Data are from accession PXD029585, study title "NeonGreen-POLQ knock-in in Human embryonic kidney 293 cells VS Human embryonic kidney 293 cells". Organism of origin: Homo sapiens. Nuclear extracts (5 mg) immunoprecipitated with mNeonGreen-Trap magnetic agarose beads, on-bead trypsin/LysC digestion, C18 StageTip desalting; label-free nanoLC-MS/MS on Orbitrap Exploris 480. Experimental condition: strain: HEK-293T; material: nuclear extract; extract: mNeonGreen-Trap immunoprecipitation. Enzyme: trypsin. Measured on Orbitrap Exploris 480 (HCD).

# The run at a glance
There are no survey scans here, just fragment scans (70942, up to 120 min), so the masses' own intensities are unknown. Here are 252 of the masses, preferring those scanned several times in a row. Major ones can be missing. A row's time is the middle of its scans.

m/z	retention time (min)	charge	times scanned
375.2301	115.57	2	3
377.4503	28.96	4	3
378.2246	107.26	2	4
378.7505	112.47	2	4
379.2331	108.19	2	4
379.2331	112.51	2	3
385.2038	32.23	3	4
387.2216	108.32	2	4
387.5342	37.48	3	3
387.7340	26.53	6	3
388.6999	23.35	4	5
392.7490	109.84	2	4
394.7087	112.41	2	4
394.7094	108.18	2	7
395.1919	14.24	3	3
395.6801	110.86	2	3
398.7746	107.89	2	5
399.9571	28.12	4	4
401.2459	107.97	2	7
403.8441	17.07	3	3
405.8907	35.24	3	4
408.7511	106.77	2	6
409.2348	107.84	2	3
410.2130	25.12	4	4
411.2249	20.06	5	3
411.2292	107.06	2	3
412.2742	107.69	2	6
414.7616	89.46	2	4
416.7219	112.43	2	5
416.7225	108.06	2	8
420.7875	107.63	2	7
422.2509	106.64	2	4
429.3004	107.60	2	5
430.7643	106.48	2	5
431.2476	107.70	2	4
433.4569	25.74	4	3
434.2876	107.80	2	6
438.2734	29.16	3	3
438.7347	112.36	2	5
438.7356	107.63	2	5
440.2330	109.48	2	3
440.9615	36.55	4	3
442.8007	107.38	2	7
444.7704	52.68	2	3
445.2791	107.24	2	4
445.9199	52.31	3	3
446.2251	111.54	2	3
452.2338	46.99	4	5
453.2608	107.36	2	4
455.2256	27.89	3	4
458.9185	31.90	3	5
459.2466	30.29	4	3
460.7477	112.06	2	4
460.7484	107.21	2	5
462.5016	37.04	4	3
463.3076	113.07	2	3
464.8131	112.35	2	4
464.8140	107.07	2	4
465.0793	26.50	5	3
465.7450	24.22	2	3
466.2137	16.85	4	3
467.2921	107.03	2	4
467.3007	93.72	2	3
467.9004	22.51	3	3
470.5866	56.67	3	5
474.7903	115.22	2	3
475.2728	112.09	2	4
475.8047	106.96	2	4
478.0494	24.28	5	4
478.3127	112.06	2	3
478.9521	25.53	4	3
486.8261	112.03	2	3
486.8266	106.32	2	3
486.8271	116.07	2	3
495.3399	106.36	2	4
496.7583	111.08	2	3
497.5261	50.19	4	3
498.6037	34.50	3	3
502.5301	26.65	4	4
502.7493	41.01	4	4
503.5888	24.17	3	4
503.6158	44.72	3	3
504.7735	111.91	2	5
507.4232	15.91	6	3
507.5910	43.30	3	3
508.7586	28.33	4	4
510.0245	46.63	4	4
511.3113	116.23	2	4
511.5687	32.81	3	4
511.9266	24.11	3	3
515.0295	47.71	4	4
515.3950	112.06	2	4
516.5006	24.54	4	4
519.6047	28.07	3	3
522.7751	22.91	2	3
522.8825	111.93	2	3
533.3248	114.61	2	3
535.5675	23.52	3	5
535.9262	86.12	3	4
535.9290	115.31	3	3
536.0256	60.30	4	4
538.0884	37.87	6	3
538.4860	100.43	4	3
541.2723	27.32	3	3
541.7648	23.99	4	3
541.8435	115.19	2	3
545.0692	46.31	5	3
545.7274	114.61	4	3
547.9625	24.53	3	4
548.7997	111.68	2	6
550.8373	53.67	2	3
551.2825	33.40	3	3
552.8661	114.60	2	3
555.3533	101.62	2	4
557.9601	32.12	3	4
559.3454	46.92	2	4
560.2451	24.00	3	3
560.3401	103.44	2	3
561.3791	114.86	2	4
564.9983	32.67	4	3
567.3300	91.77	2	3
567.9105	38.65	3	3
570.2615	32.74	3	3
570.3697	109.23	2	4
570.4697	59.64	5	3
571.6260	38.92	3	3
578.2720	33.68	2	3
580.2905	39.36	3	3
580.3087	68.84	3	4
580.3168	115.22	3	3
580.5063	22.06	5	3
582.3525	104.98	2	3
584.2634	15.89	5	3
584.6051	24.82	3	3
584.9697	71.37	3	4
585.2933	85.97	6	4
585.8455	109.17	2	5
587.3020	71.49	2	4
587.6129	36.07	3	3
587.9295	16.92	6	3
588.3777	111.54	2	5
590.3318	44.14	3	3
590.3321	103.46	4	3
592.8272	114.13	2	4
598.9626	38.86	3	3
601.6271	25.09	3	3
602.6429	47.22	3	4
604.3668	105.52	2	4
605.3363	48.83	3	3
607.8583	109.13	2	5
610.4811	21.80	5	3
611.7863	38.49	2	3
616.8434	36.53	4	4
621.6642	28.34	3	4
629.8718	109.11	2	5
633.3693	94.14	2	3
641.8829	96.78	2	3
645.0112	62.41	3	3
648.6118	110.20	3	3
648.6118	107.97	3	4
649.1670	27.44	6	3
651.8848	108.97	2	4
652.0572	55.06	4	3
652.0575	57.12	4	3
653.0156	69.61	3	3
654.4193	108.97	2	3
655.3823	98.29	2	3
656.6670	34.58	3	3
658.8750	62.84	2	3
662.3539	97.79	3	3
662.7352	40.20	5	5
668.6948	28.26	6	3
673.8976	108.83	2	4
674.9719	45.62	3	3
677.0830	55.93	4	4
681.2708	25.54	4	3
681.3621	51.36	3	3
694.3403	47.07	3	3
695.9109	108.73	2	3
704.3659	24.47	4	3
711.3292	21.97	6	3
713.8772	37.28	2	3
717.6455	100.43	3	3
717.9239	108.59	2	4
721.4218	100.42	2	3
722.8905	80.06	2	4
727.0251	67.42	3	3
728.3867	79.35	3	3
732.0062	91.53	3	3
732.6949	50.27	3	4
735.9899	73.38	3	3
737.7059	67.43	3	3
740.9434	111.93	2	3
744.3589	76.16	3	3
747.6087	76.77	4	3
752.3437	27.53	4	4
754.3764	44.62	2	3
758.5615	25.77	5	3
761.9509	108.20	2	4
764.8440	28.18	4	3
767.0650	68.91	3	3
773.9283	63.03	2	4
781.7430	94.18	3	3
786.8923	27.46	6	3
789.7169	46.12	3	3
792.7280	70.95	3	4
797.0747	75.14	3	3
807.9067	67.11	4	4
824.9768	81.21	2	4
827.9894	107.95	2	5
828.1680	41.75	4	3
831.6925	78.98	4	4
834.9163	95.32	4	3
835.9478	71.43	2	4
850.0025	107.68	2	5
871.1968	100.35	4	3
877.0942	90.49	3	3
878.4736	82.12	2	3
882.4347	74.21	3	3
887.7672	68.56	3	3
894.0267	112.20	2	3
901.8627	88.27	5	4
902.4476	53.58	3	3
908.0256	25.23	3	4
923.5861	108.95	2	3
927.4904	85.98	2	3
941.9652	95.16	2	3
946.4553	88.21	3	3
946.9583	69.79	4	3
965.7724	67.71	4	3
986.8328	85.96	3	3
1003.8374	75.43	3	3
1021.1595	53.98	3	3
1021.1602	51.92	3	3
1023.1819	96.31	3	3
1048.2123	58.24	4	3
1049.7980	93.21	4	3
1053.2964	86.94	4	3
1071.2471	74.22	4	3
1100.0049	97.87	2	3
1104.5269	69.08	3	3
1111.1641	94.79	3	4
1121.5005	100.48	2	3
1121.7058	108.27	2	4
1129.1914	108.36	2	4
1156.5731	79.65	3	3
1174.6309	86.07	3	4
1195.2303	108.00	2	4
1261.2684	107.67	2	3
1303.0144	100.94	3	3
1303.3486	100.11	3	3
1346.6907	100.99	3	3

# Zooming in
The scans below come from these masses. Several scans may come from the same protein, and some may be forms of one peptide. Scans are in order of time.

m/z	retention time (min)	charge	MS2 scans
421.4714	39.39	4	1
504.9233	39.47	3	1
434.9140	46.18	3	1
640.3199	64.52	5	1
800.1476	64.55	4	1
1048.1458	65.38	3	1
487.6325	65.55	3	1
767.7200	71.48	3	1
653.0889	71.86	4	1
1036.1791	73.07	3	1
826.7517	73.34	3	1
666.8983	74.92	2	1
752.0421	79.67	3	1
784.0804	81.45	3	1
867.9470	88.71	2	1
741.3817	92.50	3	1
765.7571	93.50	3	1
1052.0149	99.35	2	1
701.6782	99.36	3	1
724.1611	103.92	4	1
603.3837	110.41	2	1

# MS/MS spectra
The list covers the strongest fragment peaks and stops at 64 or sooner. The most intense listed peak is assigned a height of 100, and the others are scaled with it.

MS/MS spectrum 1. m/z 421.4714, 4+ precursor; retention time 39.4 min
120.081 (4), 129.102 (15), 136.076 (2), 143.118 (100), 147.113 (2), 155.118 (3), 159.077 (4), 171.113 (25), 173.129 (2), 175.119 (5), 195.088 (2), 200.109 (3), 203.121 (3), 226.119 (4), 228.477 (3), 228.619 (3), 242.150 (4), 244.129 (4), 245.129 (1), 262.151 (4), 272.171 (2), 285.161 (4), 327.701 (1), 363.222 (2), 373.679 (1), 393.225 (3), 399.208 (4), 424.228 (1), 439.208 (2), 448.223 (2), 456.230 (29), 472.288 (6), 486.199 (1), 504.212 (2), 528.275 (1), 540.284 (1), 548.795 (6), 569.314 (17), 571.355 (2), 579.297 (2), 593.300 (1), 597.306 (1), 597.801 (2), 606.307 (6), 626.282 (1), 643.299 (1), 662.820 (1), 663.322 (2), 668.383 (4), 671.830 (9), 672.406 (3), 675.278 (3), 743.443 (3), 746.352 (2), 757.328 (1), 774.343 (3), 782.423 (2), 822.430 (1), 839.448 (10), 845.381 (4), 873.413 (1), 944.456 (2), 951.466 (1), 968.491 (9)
Fragment assignments:
y1 +R	175.119
y2 +S	262.151
y3 +H	399.208
y3^2	200.109
y4 +G	456.230
y4^2	228.619
y5 +L	569.314
y5^2	285.161
y6 +V	668.383
y7 +N	782.423
y8 +G	839.448
y9 +E	968.491
y10^2 +K	548.795
y11^2 +D	606.307
y12^2 +M	671.830
y12^3	448.223
b2 +GI	171.113
b3 +A	242.150
y4-NH3	439.208
y9-NH3	951.466
y10-NH3^2	540.284
y11-H2O^2	597.306
y11-NH3^2	597.801
y12-H2O^2	662.820
y12-NH3^2	663.322
a2	143.118
int. GH	195.088
int. DK	244.129
int. MDKE	504.212
Top hit: GIAVMDKEGNVLGHSR
Confidence: 99%
Probably mixed in: VATVSLPR (2+, m/z 421.76): y2 272.171, y4 472.288, y5 571.355, y6 672.406, y7 743.443

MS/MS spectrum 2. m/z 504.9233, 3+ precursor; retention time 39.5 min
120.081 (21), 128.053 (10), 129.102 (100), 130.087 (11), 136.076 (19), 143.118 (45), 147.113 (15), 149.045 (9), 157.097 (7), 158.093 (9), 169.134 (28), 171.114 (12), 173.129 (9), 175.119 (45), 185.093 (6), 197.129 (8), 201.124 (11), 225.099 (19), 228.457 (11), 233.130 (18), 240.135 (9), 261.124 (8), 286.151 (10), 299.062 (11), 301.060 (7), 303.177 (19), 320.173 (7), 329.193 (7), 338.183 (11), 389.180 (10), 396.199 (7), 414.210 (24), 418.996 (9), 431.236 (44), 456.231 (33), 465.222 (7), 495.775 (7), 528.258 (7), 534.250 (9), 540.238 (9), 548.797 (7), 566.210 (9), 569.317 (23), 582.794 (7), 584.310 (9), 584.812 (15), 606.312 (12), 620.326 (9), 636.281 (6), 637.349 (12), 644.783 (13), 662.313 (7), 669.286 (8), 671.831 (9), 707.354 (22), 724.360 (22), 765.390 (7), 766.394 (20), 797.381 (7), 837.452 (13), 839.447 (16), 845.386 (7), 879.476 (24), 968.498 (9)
Against scan 1, the neutral mass is about 170.11 Da lighter. The peaks in common include scan 1's y1, y4, y5, y8, y9, y10^2, y11^2 and y12^2.
Fragment assignments:
y1 +R	175.119
y4 +GHS	456.231
y5 +L	569.317
y8 +GNV	839.447
y9 +E	968.498
y10^2 +K	548.797
y11^2 +D	606.312
y12^2 +M	671.831
b2 +AV	171.114
b8	845.386
y1-NH3	158.093
a2	143.118
Top hit: AVMDKEGNVLGHSR
Confidence: 99%

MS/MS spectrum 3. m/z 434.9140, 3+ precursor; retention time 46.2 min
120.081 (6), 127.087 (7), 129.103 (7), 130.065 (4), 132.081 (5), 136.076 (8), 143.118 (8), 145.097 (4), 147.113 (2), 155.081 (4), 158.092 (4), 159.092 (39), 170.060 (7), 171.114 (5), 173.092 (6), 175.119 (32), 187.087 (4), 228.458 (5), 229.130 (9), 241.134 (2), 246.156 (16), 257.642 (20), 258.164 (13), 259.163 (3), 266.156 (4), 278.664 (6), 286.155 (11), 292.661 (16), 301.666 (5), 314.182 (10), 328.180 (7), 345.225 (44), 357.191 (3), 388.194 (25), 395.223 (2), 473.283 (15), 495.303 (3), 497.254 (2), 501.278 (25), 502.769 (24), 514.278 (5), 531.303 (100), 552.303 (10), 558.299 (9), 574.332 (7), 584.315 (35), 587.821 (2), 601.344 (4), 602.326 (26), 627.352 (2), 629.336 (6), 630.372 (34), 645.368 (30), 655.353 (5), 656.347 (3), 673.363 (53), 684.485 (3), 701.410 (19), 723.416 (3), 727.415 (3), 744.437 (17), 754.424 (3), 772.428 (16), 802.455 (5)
Fragment assignments:
y1 +R	175.119
y2 +A	246.156
y3 +V	345.225
y4 +W	531.303
y4^2	266.156
y5 +V	630.372
y6 +A	701.410
y7 +T	802.455
b4	388.194
b5 +L	501.278
b6 +T	602.326
b6^2	301.666
b7 +A	673.363
b8 +V	772.428
y1-NH3	158.092
y2-NH3	229.130
y4-NH3	514.278
y4-NH3^2	257.642
b6-H2O	584.315
b6-H2O^2	292.661
b7-H2O	655.353
b7-H2O^2	328.180
b8-H2O	754.424
a5	473.283
a6	574.332
a7	645.368
a8	744.437
int. GL-CO	143.118
int. TA-CO	145.097
int. TA-H2O	155.081
int. GL	171.114
int. TA	173.092
int. VW	286.155
int. AVW	357.191
immonium W	159.092
Top hit: RSSGLTAVWVAR
Confidence: 99%

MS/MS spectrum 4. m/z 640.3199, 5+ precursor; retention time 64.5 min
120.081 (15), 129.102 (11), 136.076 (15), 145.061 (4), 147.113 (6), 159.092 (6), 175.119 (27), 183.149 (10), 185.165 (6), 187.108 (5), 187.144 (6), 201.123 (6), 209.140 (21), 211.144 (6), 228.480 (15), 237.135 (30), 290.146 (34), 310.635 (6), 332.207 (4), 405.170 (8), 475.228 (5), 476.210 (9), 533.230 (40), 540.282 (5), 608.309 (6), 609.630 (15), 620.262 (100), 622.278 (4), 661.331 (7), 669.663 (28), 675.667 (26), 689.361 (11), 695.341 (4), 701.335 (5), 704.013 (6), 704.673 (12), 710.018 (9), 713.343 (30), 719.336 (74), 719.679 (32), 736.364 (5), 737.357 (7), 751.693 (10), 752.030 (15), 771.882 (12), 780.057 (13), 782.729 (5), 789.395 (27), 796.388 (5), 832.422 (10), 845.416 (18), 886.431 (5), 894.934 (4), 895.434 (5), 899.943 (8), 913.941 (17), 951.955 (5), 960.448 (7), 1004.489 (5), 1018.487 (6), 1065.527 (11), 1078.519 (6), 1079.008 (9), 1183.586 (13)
Fragment assignments:
y1 +R	175.119
y2 +D	290.146
y3 +D	405.170
y4 +A	476.210
y5 +G	533.230
y6 +S	620.262
y6^2	310.635
y7 +V	719.336
y8 +I	832.422
y21^3	752.030
b2 +HV	237.135
b13^2	736.364
b14^2 +A	771.882
b15^2 +F	845.416
b16^2 +H	913.941
b16^3	609.630
b18^3 +PT	675.667
b19^2 +M	1078.519
b20^3 +P	751.693
b21^2 +L	1183.586
b21^3	789.395
b3-H2O	332.207
b18-NH3^2	1004.489
a2	209.140
int. SG	145.061
int. PL-CO	183.149
int. VS	187.108
int. PL	211.144
int. PTMPL	540.282
immonium F	120.081
immonium W	159.092
Top hit: HVLEGHDRGVNWAAFHPTMPLIVSGADDR
Confidence: 99%

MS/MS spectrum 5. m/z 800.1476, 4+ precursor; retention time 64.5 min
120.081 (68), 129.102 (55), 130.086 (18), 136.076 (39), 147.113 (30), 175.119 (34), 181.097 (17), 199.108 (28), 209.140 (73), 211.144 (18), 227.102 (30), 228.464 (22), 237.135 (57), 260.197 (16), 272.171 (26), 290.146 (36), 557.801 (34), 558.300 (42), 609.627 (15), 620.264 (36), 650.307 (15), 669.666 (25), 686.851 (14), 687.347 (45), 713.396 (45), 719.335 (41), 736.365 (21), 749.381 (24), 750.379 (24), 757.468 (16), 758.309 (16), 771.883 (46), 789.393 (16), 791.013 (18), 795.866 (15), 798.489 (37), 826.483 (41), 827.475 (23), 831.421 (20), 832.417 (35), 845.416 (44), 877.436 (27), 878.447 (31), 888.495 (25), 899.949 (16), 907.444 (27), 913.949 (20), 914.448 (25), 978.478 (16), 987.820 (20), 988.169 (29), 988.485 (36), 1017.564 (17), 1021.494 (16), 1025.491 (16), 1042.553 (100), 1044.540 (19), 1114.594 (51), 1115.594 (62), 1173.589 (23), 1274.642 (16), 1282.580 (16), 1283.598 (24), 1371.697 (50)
The same neutral mass as scan 4, in a different charge state and at about the same time. Recurring here: scan 4's b16^2, b16^3, b21^3, y1, y2, y6, y7 and y8.
Fragment assignments:
y1 +R	175.119
y2 +D	290.146
y6	620.264
y7 +V	719.335
y8 +I	832.417
y10 +PL	1042.553
y11 +M	1173.589
y12 +T	1274.642
y13 +P	1371.697
y27^3	987.820
b2 +HV	237.135
b13^2	736.365
b14^2 +A	771.883
b15^2 +F	845.416
b16^2 +H	913.949
b16^3	609.627
b21^3	789.393
a2	209.140
immonium F	120.081
b16^2 iso1	914.448
Top hit: HVLEGHDRGVNWAAFHPTMPLIVSGADDR
Confidence: 90%

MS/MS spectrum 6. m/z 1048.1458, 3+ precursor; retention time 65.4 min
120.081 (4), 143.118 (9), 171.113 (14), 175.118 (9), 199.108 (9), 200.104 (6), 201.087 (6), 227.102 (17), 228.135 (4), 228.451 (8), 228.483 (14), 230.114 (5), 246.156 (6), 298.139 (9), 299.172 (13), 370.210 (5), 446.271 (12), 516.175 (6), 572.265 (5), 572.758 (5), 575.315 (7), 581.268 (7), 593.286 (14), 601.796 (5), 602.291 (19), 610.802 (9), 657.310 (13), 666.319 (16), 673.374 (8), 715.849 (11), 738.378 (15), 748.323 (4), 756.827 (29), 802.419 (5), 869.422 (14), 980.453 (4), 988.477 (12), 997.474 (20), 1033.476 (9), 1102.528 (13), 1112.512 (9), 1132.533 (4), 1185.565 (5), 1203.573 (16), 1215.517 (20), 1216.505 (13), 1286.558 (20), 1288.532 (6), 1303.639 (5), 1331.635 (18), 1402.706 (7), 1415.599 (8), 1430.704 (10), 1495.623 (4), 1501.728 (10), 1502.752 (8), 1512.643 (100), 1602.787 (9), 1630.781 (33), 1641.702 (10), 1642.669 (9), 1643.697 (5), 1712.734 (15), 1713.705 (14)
Fragment assignments:
y1 +R	175.118
y2 +A	246.156
y4 +SL	446.271
y5 +E	575.315
y6 +Y	738.378
y7 +M	869.422
y8 +Q	997.474
y9 +D	1112.512
y10 +C	1215.517
y11 +A	1286.558
y12 +E	1415.599
y13 +P	1512.643
y13^2	756.827
y14 +E	1641.702
y15 +A	1712.734
b2 +VA	171.113
b3 +Q	299.172
b4 +A	370.210
b6 +FR	673.374
b7 +E	802.419
b9 +GE	988.477
b10 +N	1102.528
b11 +T	1203.573
b11^2	602.291
b12 +Q	1331.635
b12^2	666.319
b13 +V	1430.704
b13^2	715.849
b14 +A	1501.728
b15 +E	1630.781
y8-NH3	980.453
y13-NH3	1495.623
y13-NH3^2	748.323
b11-H2O	1185.565
b11-H2O^2	593.286
b12-H2O^2	657.310
a2	143.118
a12	1303.639
a13	1402.706
a15	1602.787
int. EP-CO	199.108
int. AQ	200.104
int. AE	201.087
int. EP	227.102
int. QV	228.135
int. TQ	230.114
int. AEP	298.139
int. PEACD	516.175
immonium F	120.081
Top hit: VAQAFREGENTQVAEPEACDQMYESLAR
Confidence: 99%

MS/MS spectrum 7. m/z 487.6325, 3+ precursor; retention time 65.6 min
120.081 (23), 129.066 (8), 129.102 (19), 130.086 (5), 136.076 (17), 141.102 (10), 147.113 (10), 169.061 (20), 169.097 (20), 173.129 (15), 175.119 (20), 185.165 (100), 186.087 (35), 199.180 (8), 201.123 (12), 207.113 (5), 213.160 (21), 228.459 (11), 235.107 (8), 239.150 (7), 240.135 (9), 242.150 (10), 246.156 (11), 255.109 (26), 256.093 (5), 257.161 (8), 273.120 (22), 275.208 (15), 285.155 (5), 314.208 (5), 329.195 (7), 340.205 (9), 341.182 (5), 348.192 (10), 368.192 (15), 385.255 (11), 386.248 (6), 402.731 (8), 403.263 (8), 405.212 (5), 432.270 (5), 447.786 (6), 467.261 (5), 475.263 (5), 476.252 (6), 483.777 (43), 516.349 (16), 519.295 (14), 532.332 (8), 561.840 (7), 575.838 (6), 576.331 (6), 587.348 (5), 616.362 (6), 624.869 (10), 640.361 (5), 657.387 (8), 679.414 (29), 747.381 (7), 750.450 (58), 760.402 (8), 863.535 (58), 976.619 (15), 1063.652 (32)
Fragment assignments:
y1 +K	147.113
y2 +K	275.208
y3 +Q	403.263
y4 +L	516.349
y5 +Y	679.414
y6 +A	750.450
y7 +I	863.535
y7^2	432.270
y8 +I	976.619
y9 +S	1063.652
y9^2	532.332
y11^2 +GQ	624.869
b2 +LV	213.160
y1-H2O	129.102
y1-NH3	130.086
y3-H2O	385.255
y10-H2O^2	587.348
y11-NH3^2	616.362
b5-H2O	467.261
a2	185.165
int. SI-CO	173.129
int. GQ	186.087
int. SI	201.123
int. AY-CO	207.113
int. AY	235.107
int. LQ	242.150
int. GQS-H2O	255.109
int. QK	257.161
int. GQS	273.120
int. VGQ	285.155
int. SII	314.208
int. IAY	348.192
int. YLQ	405.212
int. AYLQ	476.252
immonium Y	136.076
Top hit: LVGQSIIAYLQKK
Confidence: 99%

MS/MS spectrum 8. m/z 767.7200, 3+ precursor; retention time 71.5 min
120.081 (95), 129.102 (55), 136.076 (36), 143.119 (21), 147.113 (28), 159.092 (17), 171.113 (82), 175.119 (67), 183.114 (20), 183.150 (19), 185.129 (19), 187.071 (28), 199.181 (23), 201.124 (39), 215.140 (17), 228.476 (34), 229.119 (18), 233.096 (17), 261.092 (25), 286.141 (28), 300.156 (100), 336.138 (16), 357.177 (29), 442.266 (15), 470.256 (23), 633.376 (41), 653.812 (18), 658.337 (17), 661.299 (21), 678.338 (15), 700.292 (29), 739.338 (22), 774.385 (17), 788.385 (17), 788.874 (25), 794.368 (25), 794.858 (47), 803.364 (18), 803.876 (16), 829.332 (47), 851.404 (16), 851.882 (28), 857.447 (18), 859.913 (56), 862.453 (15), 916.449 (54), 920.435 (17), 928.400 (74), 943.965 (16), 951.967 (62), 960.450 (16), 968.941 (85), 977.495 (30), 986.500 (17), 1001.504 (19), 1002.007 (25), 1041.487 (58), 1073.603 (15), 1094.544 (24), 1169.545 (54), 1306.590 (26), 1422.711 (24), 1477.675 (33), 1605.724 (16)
Fragment assignments:
y1 +R	175.119
y5	700.292
y6 +E	829.332
y7 +V	928.400
y8 +I	1041.487
y9 +Q	1169.545
y10 +H	1306.590
y10^2	653.812
y12 +GN	1477.675
y12^2	739.338
y13 +Q	1605.724
y13^2	803.364
y14^2 +L	859.913
y15^2 +L	916.449
y16^2 +A	951.967
y17^2 +V	1001.504
y19^2 +GE	1094.544
b2 +LG	171.113
b3 +E	300.156
b5 +VA	470.256
y13-H2O^2	794.368
y13-NH3^2	794.858
y14-NH3^2	851.404
a2	143.119
a5	442.266
int. AL	185.129
int. GE	187.071
int. EV-CO	201.124
int. EV	229.119
int. EM-CO	233.096
int. EM	261.092
int. GEV	286.141
int. GEVA	357.177
immonium Y	136.076
y17^2 iso1	1002.007
Top hit: LGEVALLQGNHQIVEMCYQR
Confidence: 99%

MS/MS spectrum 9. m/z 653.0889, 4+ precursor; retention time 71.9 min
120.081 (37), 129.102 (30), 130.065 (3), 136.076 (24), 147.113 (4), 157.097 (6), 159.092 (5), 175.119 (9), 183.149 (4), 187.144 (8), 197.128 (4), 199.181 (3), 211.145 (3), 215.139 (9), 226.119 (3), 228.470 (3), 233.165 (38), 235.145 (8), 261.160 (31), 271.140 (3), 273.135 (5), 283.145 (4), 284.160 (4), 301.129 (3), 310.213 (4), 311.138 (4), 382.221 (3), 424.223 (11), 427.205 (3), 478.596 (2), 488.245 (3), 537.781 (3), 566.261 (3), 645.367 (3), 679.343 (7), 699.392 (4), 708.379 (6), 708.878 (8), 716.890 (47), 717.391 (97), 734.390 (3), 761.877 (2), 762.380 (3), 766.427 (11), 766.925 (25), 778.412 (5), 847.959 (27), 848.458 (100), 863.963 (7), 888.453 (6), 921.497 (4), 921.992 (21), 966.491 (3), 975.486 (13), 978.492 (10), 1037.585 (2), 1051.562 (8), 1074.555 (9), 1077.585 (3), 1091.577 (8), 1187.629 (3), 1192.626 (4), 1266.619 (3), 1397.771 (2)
Fragment assignments:
y1 +K	147.113
y5	645.367
y8 +GAD	888.453
y9 +S	975.486
y9^2	488.245
y10 +V	1074.555
y10^2	537.781
y11 +I	1187.629
y13 +PL	1397.771
y13^2	699.392
y16^2 +PTM	863.963
b2 +GV	157.097
b3 +N	271.140
a2	129.102
immonium F	120.081
immonium W	159.092
Top hit: GVNWAAFHPTMPLIVSGADDRQVK
Confidence: 90%

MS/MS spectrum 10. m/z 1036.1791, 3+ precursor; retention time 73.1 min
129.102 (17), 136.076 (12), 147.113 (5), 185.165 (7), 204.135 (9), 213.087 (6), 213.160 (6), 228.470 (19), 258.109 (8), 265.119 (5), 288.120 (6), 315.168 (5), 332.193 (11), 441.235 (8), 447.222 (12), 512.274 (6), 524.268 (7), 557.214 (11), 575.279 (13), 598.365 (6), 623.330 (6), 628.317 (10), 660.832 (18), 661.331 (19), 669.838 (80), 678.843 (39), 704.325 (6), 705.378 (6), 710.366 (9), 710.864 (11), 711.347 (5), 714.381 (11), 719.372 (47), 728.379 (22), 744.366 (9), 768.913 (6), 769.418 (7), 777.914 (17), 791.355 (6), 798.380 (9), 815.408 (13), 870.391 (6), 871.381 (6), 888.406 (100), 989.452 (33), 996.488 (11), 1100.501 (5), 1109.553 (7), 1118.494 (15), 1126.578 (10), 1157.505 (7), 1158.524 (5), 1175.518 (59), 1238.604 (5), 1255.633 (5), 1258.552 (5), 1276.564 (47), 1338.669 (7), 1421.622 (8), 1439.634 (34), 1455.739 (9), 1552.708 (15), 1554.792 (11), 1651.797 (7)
Fragment assignments:
y1 +K	147.113
y2 +G	204.135
y3 +Q	332.193
y4 +D	447.222
y5 +Q	575.279
y6 +E	704.325
y7 +S	791.355
y8 +P	888.406
y9 +T	989.452
y10 +E	1118.494
y11 +G	1175.518
y12 +T	1276.564
y13 +Y	1439.634
y14 +L	1552.708
y15 +V	1651.797
b2 +QE	258.109
b7	744.366
b8 +A	815.408
b11 +PTI	1126.578
b12 +E	1255.633
b12^2	628.317
b13^2 +T	678.843
b14 +V	1455.739
b14^2	728.379
b15 +V	1554.792
b15^2	777.914
y1-H2O	129.102
y3-NH3	315.168
y8-H2O	870.391
y8-NH3	871.381
y10-H2O	1100.501
y11-H2O	1157.505
y12-H2O	1258.552
y13-H2O	1421.622
b8-NH3	798.380
b10-NH3	996.488
b11-NH3	1109.553
b12-NH3	1238.604
b13-H2O	1338.669
b13-H2O^2	669.838
b14-H2O^2	719.372
b15-H2O^2	768.913
int. VL-CO	185.165
int. VL	213.160
int. YT	265.119
int. TGE	288.120
int. PTIE	441.235
immonium Y	136.076
b15-H2O^2 iso1	769.418
Top hit: QEGGPFKAPTIETVVLYTGETPSEQDQGK
Confidence: 99%

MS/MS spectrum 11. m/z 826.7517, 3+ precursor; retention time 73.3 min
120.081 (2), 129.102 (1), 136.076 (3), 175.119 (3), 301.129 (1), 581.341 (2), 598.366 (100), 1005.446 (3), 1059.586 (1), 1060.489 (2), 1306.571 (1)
Fragment assignments:
b2 +YH	301.129
b9	1005.446
y1-H2O	129.102
immonium F	120.081
immonium Y	136.076
Top hit: YHPTAGSYQLQFALQQLEQQK
Confidence: 60%

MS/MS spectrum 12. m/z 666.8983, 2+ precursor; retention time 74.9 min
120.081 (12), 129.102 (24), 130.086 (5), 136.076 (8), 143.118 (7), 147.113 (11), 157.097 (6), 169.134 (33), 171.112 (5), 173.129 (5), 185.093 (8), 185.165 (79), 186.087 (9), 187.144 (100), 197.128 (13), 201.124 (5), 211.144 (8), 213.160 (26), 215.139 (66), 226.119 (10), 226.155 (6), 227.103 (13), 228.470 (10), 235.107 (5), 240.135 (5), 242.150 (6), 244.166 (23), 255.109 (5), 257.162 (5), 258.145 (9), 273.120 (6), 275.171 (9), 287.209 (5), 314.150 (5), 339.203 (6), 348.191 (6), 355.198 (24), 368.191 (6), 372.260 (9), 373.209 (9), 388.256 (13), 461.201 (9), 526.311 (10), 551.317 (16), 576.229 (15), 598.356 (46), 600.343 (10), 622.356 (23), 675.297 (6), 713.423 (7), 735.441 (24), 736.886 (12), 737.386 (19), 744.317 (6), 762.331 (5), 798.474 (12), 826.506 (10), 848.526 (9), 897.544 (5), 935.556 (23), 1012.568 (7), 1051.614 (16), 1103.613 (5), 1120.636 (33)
Against scan 7, the neutral mass is about 128.09 Da lighter. The peaks in common include that scan's b2 and y1. Shifted by that mass: that scan's y3 to 275.171 (y2 here), y4 to 388.256 (y3 here), y5 to 551.317 (y4 here), y6 to 622.356 (y5 here), y7 to 735.441 (y6 here).
Fragment assignments:
y1 +K	147.113
y2 +Q	275.171
y3 +L	388.256
y4 +Y	551.317
y5 +A	622.356
y6 +I	735.441
y7 +I	848.526
y8 +S	935.556
y10 +GQ	1120.636
b2 +LV	213.160
b6	598.356
y1-H2O	129.102
y1-NH3	130.086
y2-H2O	257.162
y2-NH3	258.145
y10-NH3	1103.613
a2	185.165
int. GQS-H2O	255.109
int. GQS	273.120
int. IAY	348.191
immonium Y	136.076
Top hit: LVGQSIIAYLQK
Confidence: 99%
Probably mixed in: TLLPVPSFEDVSIPEKPK (3+, m/z 666.04): b2 215.139, y2 244.166, y3 372.260, y7 798.474, y8 897.544, y9 1012.568

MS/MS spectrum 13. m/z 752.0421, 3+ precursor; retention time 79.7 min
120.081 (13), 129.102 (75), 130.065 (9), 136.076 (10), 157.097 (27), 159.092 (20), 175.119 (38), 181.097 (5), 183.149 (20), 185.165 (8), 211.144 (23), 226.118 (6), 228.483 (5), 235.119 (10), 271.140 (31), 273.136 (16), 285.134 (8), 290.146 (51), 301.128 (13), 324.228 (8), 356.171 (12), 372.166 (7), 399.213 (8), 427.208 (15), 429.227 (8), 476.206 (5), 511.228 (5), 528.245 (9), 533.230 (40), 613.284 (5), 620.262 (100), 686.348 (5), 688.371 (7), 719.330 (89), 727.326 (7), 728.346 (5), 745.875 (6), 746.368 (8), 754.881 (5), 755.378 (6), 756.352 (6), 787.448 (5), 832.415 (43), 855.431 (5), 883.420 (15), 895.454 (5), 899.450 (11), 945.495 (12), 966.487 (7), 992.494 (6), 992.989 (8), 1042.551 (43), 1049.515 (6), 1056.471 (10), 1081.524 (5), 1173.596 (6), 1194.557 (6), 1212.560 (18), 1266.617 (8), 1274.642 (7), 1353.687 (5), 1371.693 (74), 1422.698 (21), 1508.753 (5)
Compared with scan 9, the neutral mass is about 355.22 Da lighter. The peaks in common include scan 9's b2 and b3. Moved by the same mass: scan 9's y5 to 290.146 (y2 here), y8 to 533.230 (y5 here), y9 to 620.262 (y6 here), y10 to 719.330 (y7 here), y11 to 832.415 (y8 here).
Fragment assignments:
y1 +R	175.119
y2 +D	290.146
y4 +AD	476.206
y5 +G	533.230
y6 +S	620.262
y7 +V	719.330
y8 +I	832.415
y9 +L	945.495
y10 +P	1042.551
y11 +M	1173.596
y12 +T	1274.642
y13 +P	1371.693
y13^2	686.348
y14 +H	1508.753
y14^2	754.881
y17^2 +AAF	899.450
y18^2 +W	992.494
y19^2 +N	1049.515
b2 +GV	157.097
b3 +N	271.140
b7	746.368
b8 +H	883.420
b10 +PT	1081.524
b11 +M	1212.560
b13 +PL	1422.698
y13-H2O	1353.687
y14-H2O^2	745.875
b5-NH3	511.228
b7-H2O	728.346
b11-H2O	1194.557
a2	129.102
a8	855.431
int. PL-CO	183.149
int. PL	211.144
int. HP	235.119
int. NW-CO	273.136
int. FH	285.134
int. NW	301.128
int. PLI	324.228
int. AFH	356.171
int. NWA	372.166
int. AAFH	427.208
immonium F	120.081
immonium W	159.092
y14^2 iso1	755.378
y18^2 iso1	992.989
Top hit: GVNWAAFHPTMPLIVSGADDR
Confidence: 99%

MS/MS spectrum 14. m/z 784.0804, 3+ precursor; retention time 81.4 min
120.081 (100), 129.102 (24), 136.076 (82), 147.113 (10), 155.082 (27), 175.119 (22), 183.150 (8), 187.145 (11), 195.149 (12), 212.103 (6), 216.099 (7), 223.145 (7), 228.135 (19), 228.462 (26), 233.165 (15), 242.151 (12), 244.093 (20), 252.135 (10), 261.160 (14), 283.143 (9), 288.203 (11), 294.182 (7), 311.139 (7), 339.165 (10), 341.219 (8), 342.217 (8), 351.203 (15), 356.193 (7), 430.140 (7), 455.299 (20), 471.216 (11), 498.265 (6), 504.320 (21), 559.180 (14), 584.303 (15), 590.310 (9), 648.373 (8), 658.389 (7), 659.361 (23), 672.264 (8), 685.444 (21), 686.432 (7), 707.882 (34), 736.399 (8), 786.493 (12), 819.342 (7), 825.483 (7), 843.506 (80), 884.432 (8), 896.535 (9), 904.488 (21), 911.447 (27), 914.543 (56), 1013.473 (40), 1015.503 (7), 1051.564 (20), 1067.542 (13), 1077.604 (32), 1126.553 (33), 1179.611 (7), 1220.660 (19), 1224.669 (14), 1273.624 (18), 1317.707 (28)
Fragment assignments:
y1 +R	175.119
y2 +L	288.203
y6	685.444
y7 +T	786.493
y8 +G	843.506
y9 +A	914.543
y10 +Y	1077.604
y11 +F	1224.669
b4	455.299
b8	884.432
b9 +E	1013.473
b10 +I	1126.553
b11 +F	1273.624
y9-H2O	896.535
int. PN	212.103
int. GTG	216.099
int. VQ	228.135
int. IF-CO	233.165
int. IF	261.160
int. FY-CO	283.143
int. FY	311.139
int. NLL	341.219
int. PNCD	430.140
int. PNCDE	559.180
int. PNCDEI	672.264
immonium F	120.081
immonium Y	136.076
Top hit: KVQVPNCDEIFYAGTGNLLLR
Confidence: 99%

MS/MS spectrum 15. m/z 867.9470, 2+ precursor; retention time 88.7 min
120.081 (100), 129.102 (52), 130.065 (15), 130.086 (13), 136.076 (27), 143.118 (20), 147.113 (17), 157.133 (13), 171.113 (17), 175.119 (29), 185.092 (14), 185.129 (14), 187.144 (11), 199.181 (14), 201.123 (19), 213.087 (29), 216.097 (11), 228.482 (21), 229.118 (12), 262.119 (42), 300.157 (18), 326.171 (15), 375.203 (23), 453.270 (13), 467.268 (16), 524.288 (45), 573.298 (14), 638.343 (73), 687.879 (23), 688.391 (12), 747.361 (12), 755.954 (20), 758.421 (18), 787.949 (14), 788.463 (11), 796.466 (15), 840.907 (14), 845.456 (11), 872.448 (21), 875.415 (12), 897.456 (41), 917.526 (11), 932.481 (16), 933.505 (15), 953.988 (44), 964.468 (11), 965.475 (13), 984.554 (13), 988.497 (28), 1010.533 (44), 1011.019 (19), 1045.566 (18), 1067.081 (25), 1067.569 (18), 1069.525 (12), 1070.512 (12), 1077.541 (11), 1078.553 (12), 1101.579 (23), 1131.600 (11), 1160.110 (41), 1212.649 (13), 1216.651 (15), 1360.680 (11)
Fragment assignments:
y1 +K	147.113
y7	747.361
y8 +Q	875.415
y9 +L	988.497
y10 +I	1101.579
y12 +MQ	1360.680
b2 +FN	262.119
b3 +L	375.203
y1-H2O	129.102
y1-NH3	130.086
immonium F	120.081
Top hit: FNLMQILQDNGNLSK
Confidence: 99%

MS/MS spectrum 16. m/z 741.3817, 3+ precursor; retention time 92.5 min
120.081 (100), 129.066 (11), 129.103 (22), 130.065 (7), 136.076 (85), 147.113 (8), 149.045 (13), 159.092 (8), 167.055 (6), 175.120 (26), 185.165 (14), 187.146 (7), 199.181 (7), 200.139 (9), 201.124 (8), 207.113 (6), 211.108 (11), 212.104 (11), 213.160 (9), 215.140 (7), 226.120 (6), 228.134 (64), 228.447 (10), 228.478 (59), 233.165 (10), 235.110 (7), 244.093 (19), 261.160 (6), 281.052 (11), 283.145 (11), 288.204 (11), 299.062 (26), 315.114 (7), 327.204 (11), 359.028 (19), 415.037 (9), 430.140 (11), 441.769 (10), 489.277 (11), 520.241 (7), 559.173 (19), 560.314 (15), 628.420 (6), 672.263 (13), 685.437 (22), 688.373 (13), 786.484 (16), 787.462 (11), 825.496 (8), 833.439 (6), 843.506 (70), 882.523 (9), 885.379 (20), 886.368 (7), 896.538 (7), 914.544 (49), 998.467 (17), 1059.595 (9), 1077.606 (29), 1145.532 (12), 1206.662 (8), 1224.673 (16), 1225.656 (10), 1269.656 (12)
Against scan 14, the neutral mass is about 128.10 Da lighter. The peaks in common include scan 14's y1, y2, y6, y7, y8, y9, y10 and y11. Moved by the same mass: that scan's b4 to 327.204 (b3 here), b9 to 885.379 (b8 here), b10 to 998.467 (b9 here), b11 to 1145.532 (b10 here).
Fragment assignments:
y1 +R	175.120
y2 +L	288.204
y5 +NLL	628.420
y6 +G	685.437
y7 +T	786.484
y8 +G	843.506
y9 +A	914.544
y10 +Y	1077.606
y11 +F	1224.673
b2 +VQ	228.134
b3 +V	327.204
b8	885.379
b9 +I	998.467
b10 +F	1145.532
y8-H2O	825.496
y9-H2O	896.538
y10-H2O	1059.595
y11-H2O	1206.662
b2-NH3	211.108
a2	200.139
int. AG	129.066
int. YA-CO	207.113
int. PN	212.104
int. IF-CO	233.165
int. YA	235.110
int. IF	261.160
int. PNC	315.114
int. PNCD	430.140
int. PNCDEI	672.263
immonium F	120.081
immonium Y	136.076
Top hit: VQVPNCDEIFYAGTGNLLLR
Confidence: 99%

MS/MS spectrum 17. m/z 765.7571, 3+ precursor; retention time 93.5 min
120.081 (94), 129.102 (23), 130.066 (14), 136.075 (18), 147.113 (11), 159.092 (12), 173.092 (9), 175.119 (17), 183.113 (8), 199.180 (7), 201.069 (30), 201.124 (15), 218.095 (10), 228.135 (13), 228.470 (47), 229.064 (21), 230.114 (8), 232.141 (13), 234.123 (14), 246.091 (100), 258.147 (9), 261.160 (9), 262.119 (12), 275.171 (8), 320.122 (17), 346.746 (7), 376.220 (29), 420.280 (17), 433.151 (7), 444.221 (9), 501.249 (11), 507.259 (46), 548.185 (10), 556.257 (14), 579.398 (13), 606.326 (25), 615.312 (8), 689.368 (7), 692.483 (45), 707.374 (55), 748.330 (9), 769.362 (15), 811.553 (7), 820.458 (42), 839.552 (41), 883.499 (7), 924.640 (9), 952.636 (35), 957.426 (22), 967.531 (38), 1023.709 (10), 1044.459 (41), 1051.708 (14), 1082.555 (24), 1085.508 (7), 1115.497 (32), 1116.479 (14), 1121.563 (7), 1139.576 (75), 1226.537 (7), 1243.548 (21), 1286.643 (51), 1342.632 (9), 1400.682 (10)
Fragment assignments:
y1 +R	175.119
y4 +YMS	556.257
y6 +NV	769.362
y8 +GM	957.426
y9 +S	1044.459
y10 +A	1115.497
y11 +Q	1243.548
y12 +V	1342.632
b5	579.398
b6 +I	692.483
b6^2	346.746
b7 +F	839.552
b7^2	420.280
b8 +L	952.636
b9 +V	1051.708
b15^2	820.458
y11-NH3	1226.537
a7	811.553
a8	924.640
a9	1023.709
immonium F	120.081
immonium Y	136.075
Top hit: RLLPVIFLVQASGMNVYMSR via the M+1 peak
Confidence: 99%

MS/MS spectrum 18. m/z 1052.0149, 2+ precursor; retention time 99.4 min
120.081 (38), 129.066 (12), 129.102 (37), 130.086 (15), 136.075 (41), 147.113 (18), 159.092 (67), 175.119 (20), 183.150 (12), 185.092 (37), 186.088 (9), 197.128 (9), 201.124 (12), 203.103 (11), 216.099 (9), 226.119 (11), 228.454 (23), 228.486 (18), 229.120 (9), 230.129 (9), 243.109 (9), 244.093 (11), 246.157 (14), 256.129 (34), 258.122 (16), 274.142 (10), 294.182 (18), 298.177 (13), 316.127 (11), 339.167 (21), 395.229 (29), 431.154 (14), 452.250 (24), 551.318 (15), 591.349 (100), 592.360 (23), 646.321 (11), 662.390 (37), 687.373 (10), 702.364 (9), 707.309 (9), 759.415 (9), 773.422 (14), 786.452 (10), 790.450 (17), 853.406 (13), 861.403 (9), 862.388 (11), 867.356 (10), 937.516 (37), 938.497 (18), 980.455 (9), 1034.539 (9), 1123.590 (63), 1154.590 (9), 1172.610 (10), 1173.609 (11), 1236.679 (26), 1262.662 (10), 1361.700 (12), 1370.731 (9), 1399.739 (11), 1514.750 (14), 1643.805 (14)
Fragment assignments:
y1 +K	147.113
y2 +F	294.182
y3 +T	395.229
y5 +PV	591.349
y6 +A	662.390
y7 +Q	790.450
y8 +F	937.516
y9 +W	1123.590
y10 +I	1236.679
y11 +Y	1399.739
y12 +D	1514.750
y13 +E	1643.805
b2 +TT	203.103
b3 +A	274.142
b7	867.356
b8 +I	980.455
y1-H2O	129.102
y1-NH3	130.086
y7-NH3	773.422
b2-H2O	185.092
b3-H2O	256.129
int. PV	197.128
int. VT	201.124
int. AW-CO	230.129
int. AW	258.122
int. PVT	298.177
int. WE	316.127
int. WED	431.154
immonium F	120.081
immonium Y	136.075
immonium W	159.092
Top hit: TTAWEDYIWFQAPVTFK
Confidence: 99%

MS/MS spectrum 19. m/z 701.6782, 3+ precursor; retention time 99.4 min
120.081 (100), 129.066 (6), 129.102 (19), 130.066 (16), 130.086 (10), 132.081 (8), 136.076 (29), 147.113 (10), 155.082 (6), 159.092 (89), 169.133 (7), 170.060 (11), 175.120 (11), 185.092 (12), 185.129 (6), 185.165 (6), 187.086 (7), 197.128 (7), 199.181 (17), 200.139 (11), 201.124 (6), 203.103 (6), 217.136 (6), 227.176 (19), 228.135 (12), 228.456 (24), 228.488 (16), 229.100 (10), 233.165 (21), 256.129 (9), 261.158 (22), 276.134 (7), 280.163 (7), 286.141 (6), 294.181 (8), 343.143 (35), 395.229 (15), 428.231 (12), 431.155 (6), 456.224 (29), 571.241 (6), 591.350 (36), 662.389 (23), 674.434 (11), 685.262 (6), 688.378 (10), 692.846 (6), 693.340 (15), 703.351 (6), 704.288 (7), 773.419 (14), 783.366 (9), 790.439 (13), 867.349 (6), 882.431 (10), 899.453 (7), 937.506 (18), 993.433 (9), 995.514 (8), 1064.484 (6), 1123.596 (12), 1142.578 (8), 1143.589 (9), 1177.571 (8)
The same neutral mass as scan 18, in a different charge state and at about the same time. The peaks in common include scan 18's y1, y2, y3, y5, y6, y7, y8 and y9.
Fragment assignments:
y1 +K	147.113
y2 +F	294.181
y3 +T	395.229
y5 +PV	591.350
y6 +A	662.389
y7 +Q	790.439
y8 +F	937.506
y9 +W	1123.596
b2 +TT	203.103
b6	704.288
b7 +Y	867.349
y1-H2O	129.102
y1-NH3	130.086
y7-NH3	773.419
b2-H2O	185.092
b3-H2O	256.129
int. PV-CO	169.133
int. PV	197.128
int. VT	201.124
int. FQ	276.134
int. WED	431.155
immonium F	120.081
immonium Y	136.076
immonium W	159.092
Top hit: TTAWEDYIWFQAPVTFK
Confidence: 99%

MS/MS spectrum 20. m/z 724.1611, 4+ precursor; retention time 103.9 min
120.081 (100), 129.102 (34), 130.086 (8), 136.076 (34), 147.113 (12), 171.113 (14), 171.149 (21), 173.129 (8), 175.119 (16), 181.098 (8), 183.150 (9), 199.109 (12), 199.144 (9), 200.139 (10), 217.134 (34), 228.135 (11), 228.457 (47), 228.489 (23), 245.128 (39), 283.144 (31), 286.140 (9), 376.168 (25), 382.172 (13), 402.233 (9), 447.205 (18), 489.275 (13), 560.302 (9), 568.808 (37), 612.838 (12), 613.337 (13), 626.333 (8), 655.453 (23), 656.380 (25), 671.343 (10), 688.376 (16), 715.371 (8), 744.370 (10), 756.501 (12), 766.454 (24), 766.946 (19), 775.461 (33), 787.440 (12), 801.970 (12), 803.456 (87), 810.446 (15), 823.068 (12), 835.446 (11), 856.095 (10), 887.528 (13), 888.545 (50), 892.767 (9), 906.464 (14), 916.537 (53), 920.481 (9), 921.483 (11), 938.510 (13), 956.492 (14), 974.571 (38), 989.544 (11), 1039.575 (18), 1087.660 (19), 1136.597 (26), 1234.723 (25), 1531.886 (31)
Fragment assignments:
y1 +K	147.113
y6	655.453
y7 +T	756.501
y8 +M	887.528
y9 +S	974.571
y10 +L	1087.660
y11 +F	1234.723
y14 +PTV	1531.886
y14^2	766.454
y15^2 +A	801.970
y18^2 +PFM	989.544
b6	656.380
b7 +F	803.456
b7^2	402.233
b8 +L	916.537
y1-H2O	129.102
y1-NH3	130.086
a7	775.461
a8	888.545
int. PFM	376.168
int. PFMA	447.205
immonium F	120.081
Top hit: LFRPAAFLPFMAPTVFLSMTPLKGIK
Confidence: 90%

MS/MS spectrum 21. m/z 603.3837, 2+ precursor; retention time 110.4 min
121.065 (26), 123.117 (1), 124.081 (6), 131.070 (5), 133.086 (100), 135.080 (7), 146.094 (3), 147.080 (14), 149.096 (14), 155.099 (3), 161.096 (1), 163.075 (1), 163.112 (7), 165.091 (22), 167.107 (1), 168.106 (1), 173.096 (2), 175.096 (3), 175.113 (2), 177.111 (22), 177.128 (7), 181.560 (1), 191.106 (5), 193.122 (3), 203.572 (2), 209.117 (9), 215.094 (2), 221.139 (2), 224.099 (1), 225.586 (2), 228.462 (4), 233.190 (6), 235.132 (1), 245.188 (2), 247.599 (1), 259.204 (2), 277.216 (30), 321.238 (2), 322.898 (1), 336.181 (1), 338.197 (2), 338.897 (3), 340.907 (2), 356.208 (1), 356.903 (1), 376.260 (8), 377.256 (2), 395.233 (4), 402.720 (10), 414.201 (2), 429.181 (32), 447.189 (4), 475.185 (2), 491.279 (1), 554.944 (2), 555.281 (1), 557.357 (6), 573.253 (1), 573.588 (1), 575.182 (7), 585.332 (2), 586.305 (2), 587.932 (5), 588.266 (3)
Fragment assignments: none
Top hit: no peptide assigned

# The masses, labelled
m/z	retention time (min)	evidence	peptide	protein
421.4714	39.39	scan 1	GIAVMDKEGNVLGHSR	SFXN4
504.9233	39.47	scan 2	AVMDKEGNVLGHSR	SFXN4
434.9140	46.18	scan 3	RSSGLTAVWVAR	COPA
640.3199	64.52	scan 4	HVLEGHDRGVNWAAFHPTMPLIVSGADDR	COPA
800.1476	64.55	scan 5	HVLEGHDRGVNWAAFHPTMPLIVSGADDR	COPA
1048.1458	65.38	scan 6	VAQAFREGENTQVAEPEACDQMYESLAR	UQCC2
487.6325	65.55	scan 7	LVGQSIIAYLQKK	COPA
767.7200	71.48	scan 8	LGEVALLQGNHQIVEMCYQR	COPA
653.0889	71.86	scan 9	GVNWAAFHPTMPLIVSGADDRQVK	COPA
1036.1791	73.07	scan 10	QEGGPFKAPTIETVVLYTGETPSEQDQGK	MRPL32
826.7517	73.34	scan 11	YHPTAGSYQLQFALQQLEQQK (uncertain)	TTLL5, if the peptide is right
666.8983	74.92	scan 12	LVGQSIIAYLQK	COPA
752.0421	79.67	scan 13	GVNWAAFHPTMPLIVSGADDR	COPA
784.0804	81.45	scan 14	KVQVPNCDEIFYAGTGNLLLR	COPA
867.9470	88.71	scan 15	FNLMQILQDNGNLSK	TTLL5
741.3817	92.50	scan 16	VQVPNCDEIFYAGTGNLLLR	COPA
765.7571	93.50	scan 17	RLLPVIFLVQASGMNVYMSR via the M+1 peak	SFXN4
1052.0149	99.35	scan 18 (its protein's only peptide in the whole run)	TTAWEDYIWFQAPVTFK	MAD2L1BP (rests on one peptide)
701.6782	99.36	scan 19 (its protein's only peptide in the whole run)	TTAWEDYIWFQAPVTFK	MAD2L1BP (rests on one peptide)
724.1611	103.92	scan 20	LFRPAAFLPFMAPTVFLSMTPLKGIK	SFXN4
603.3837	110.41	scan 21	unassigned	-

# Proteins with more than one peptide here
- Scans 1, 2, 17 and 20: 4 peptides of Sideroflexin-4 (SFXN4, Q6P4A7). These scans cover residues 107-132, 198-217 and 224-239 of its 337 residues.
- Scans 3, 4, 5, 7, 8, 9, 12, 13, 14 and 16: 9 peptides of Coatomer subunit alpha (COPA, P53621). These scans cover residues 199-230, 412-423, 447-467, 620-632 and 677-696 of its 1224 residues.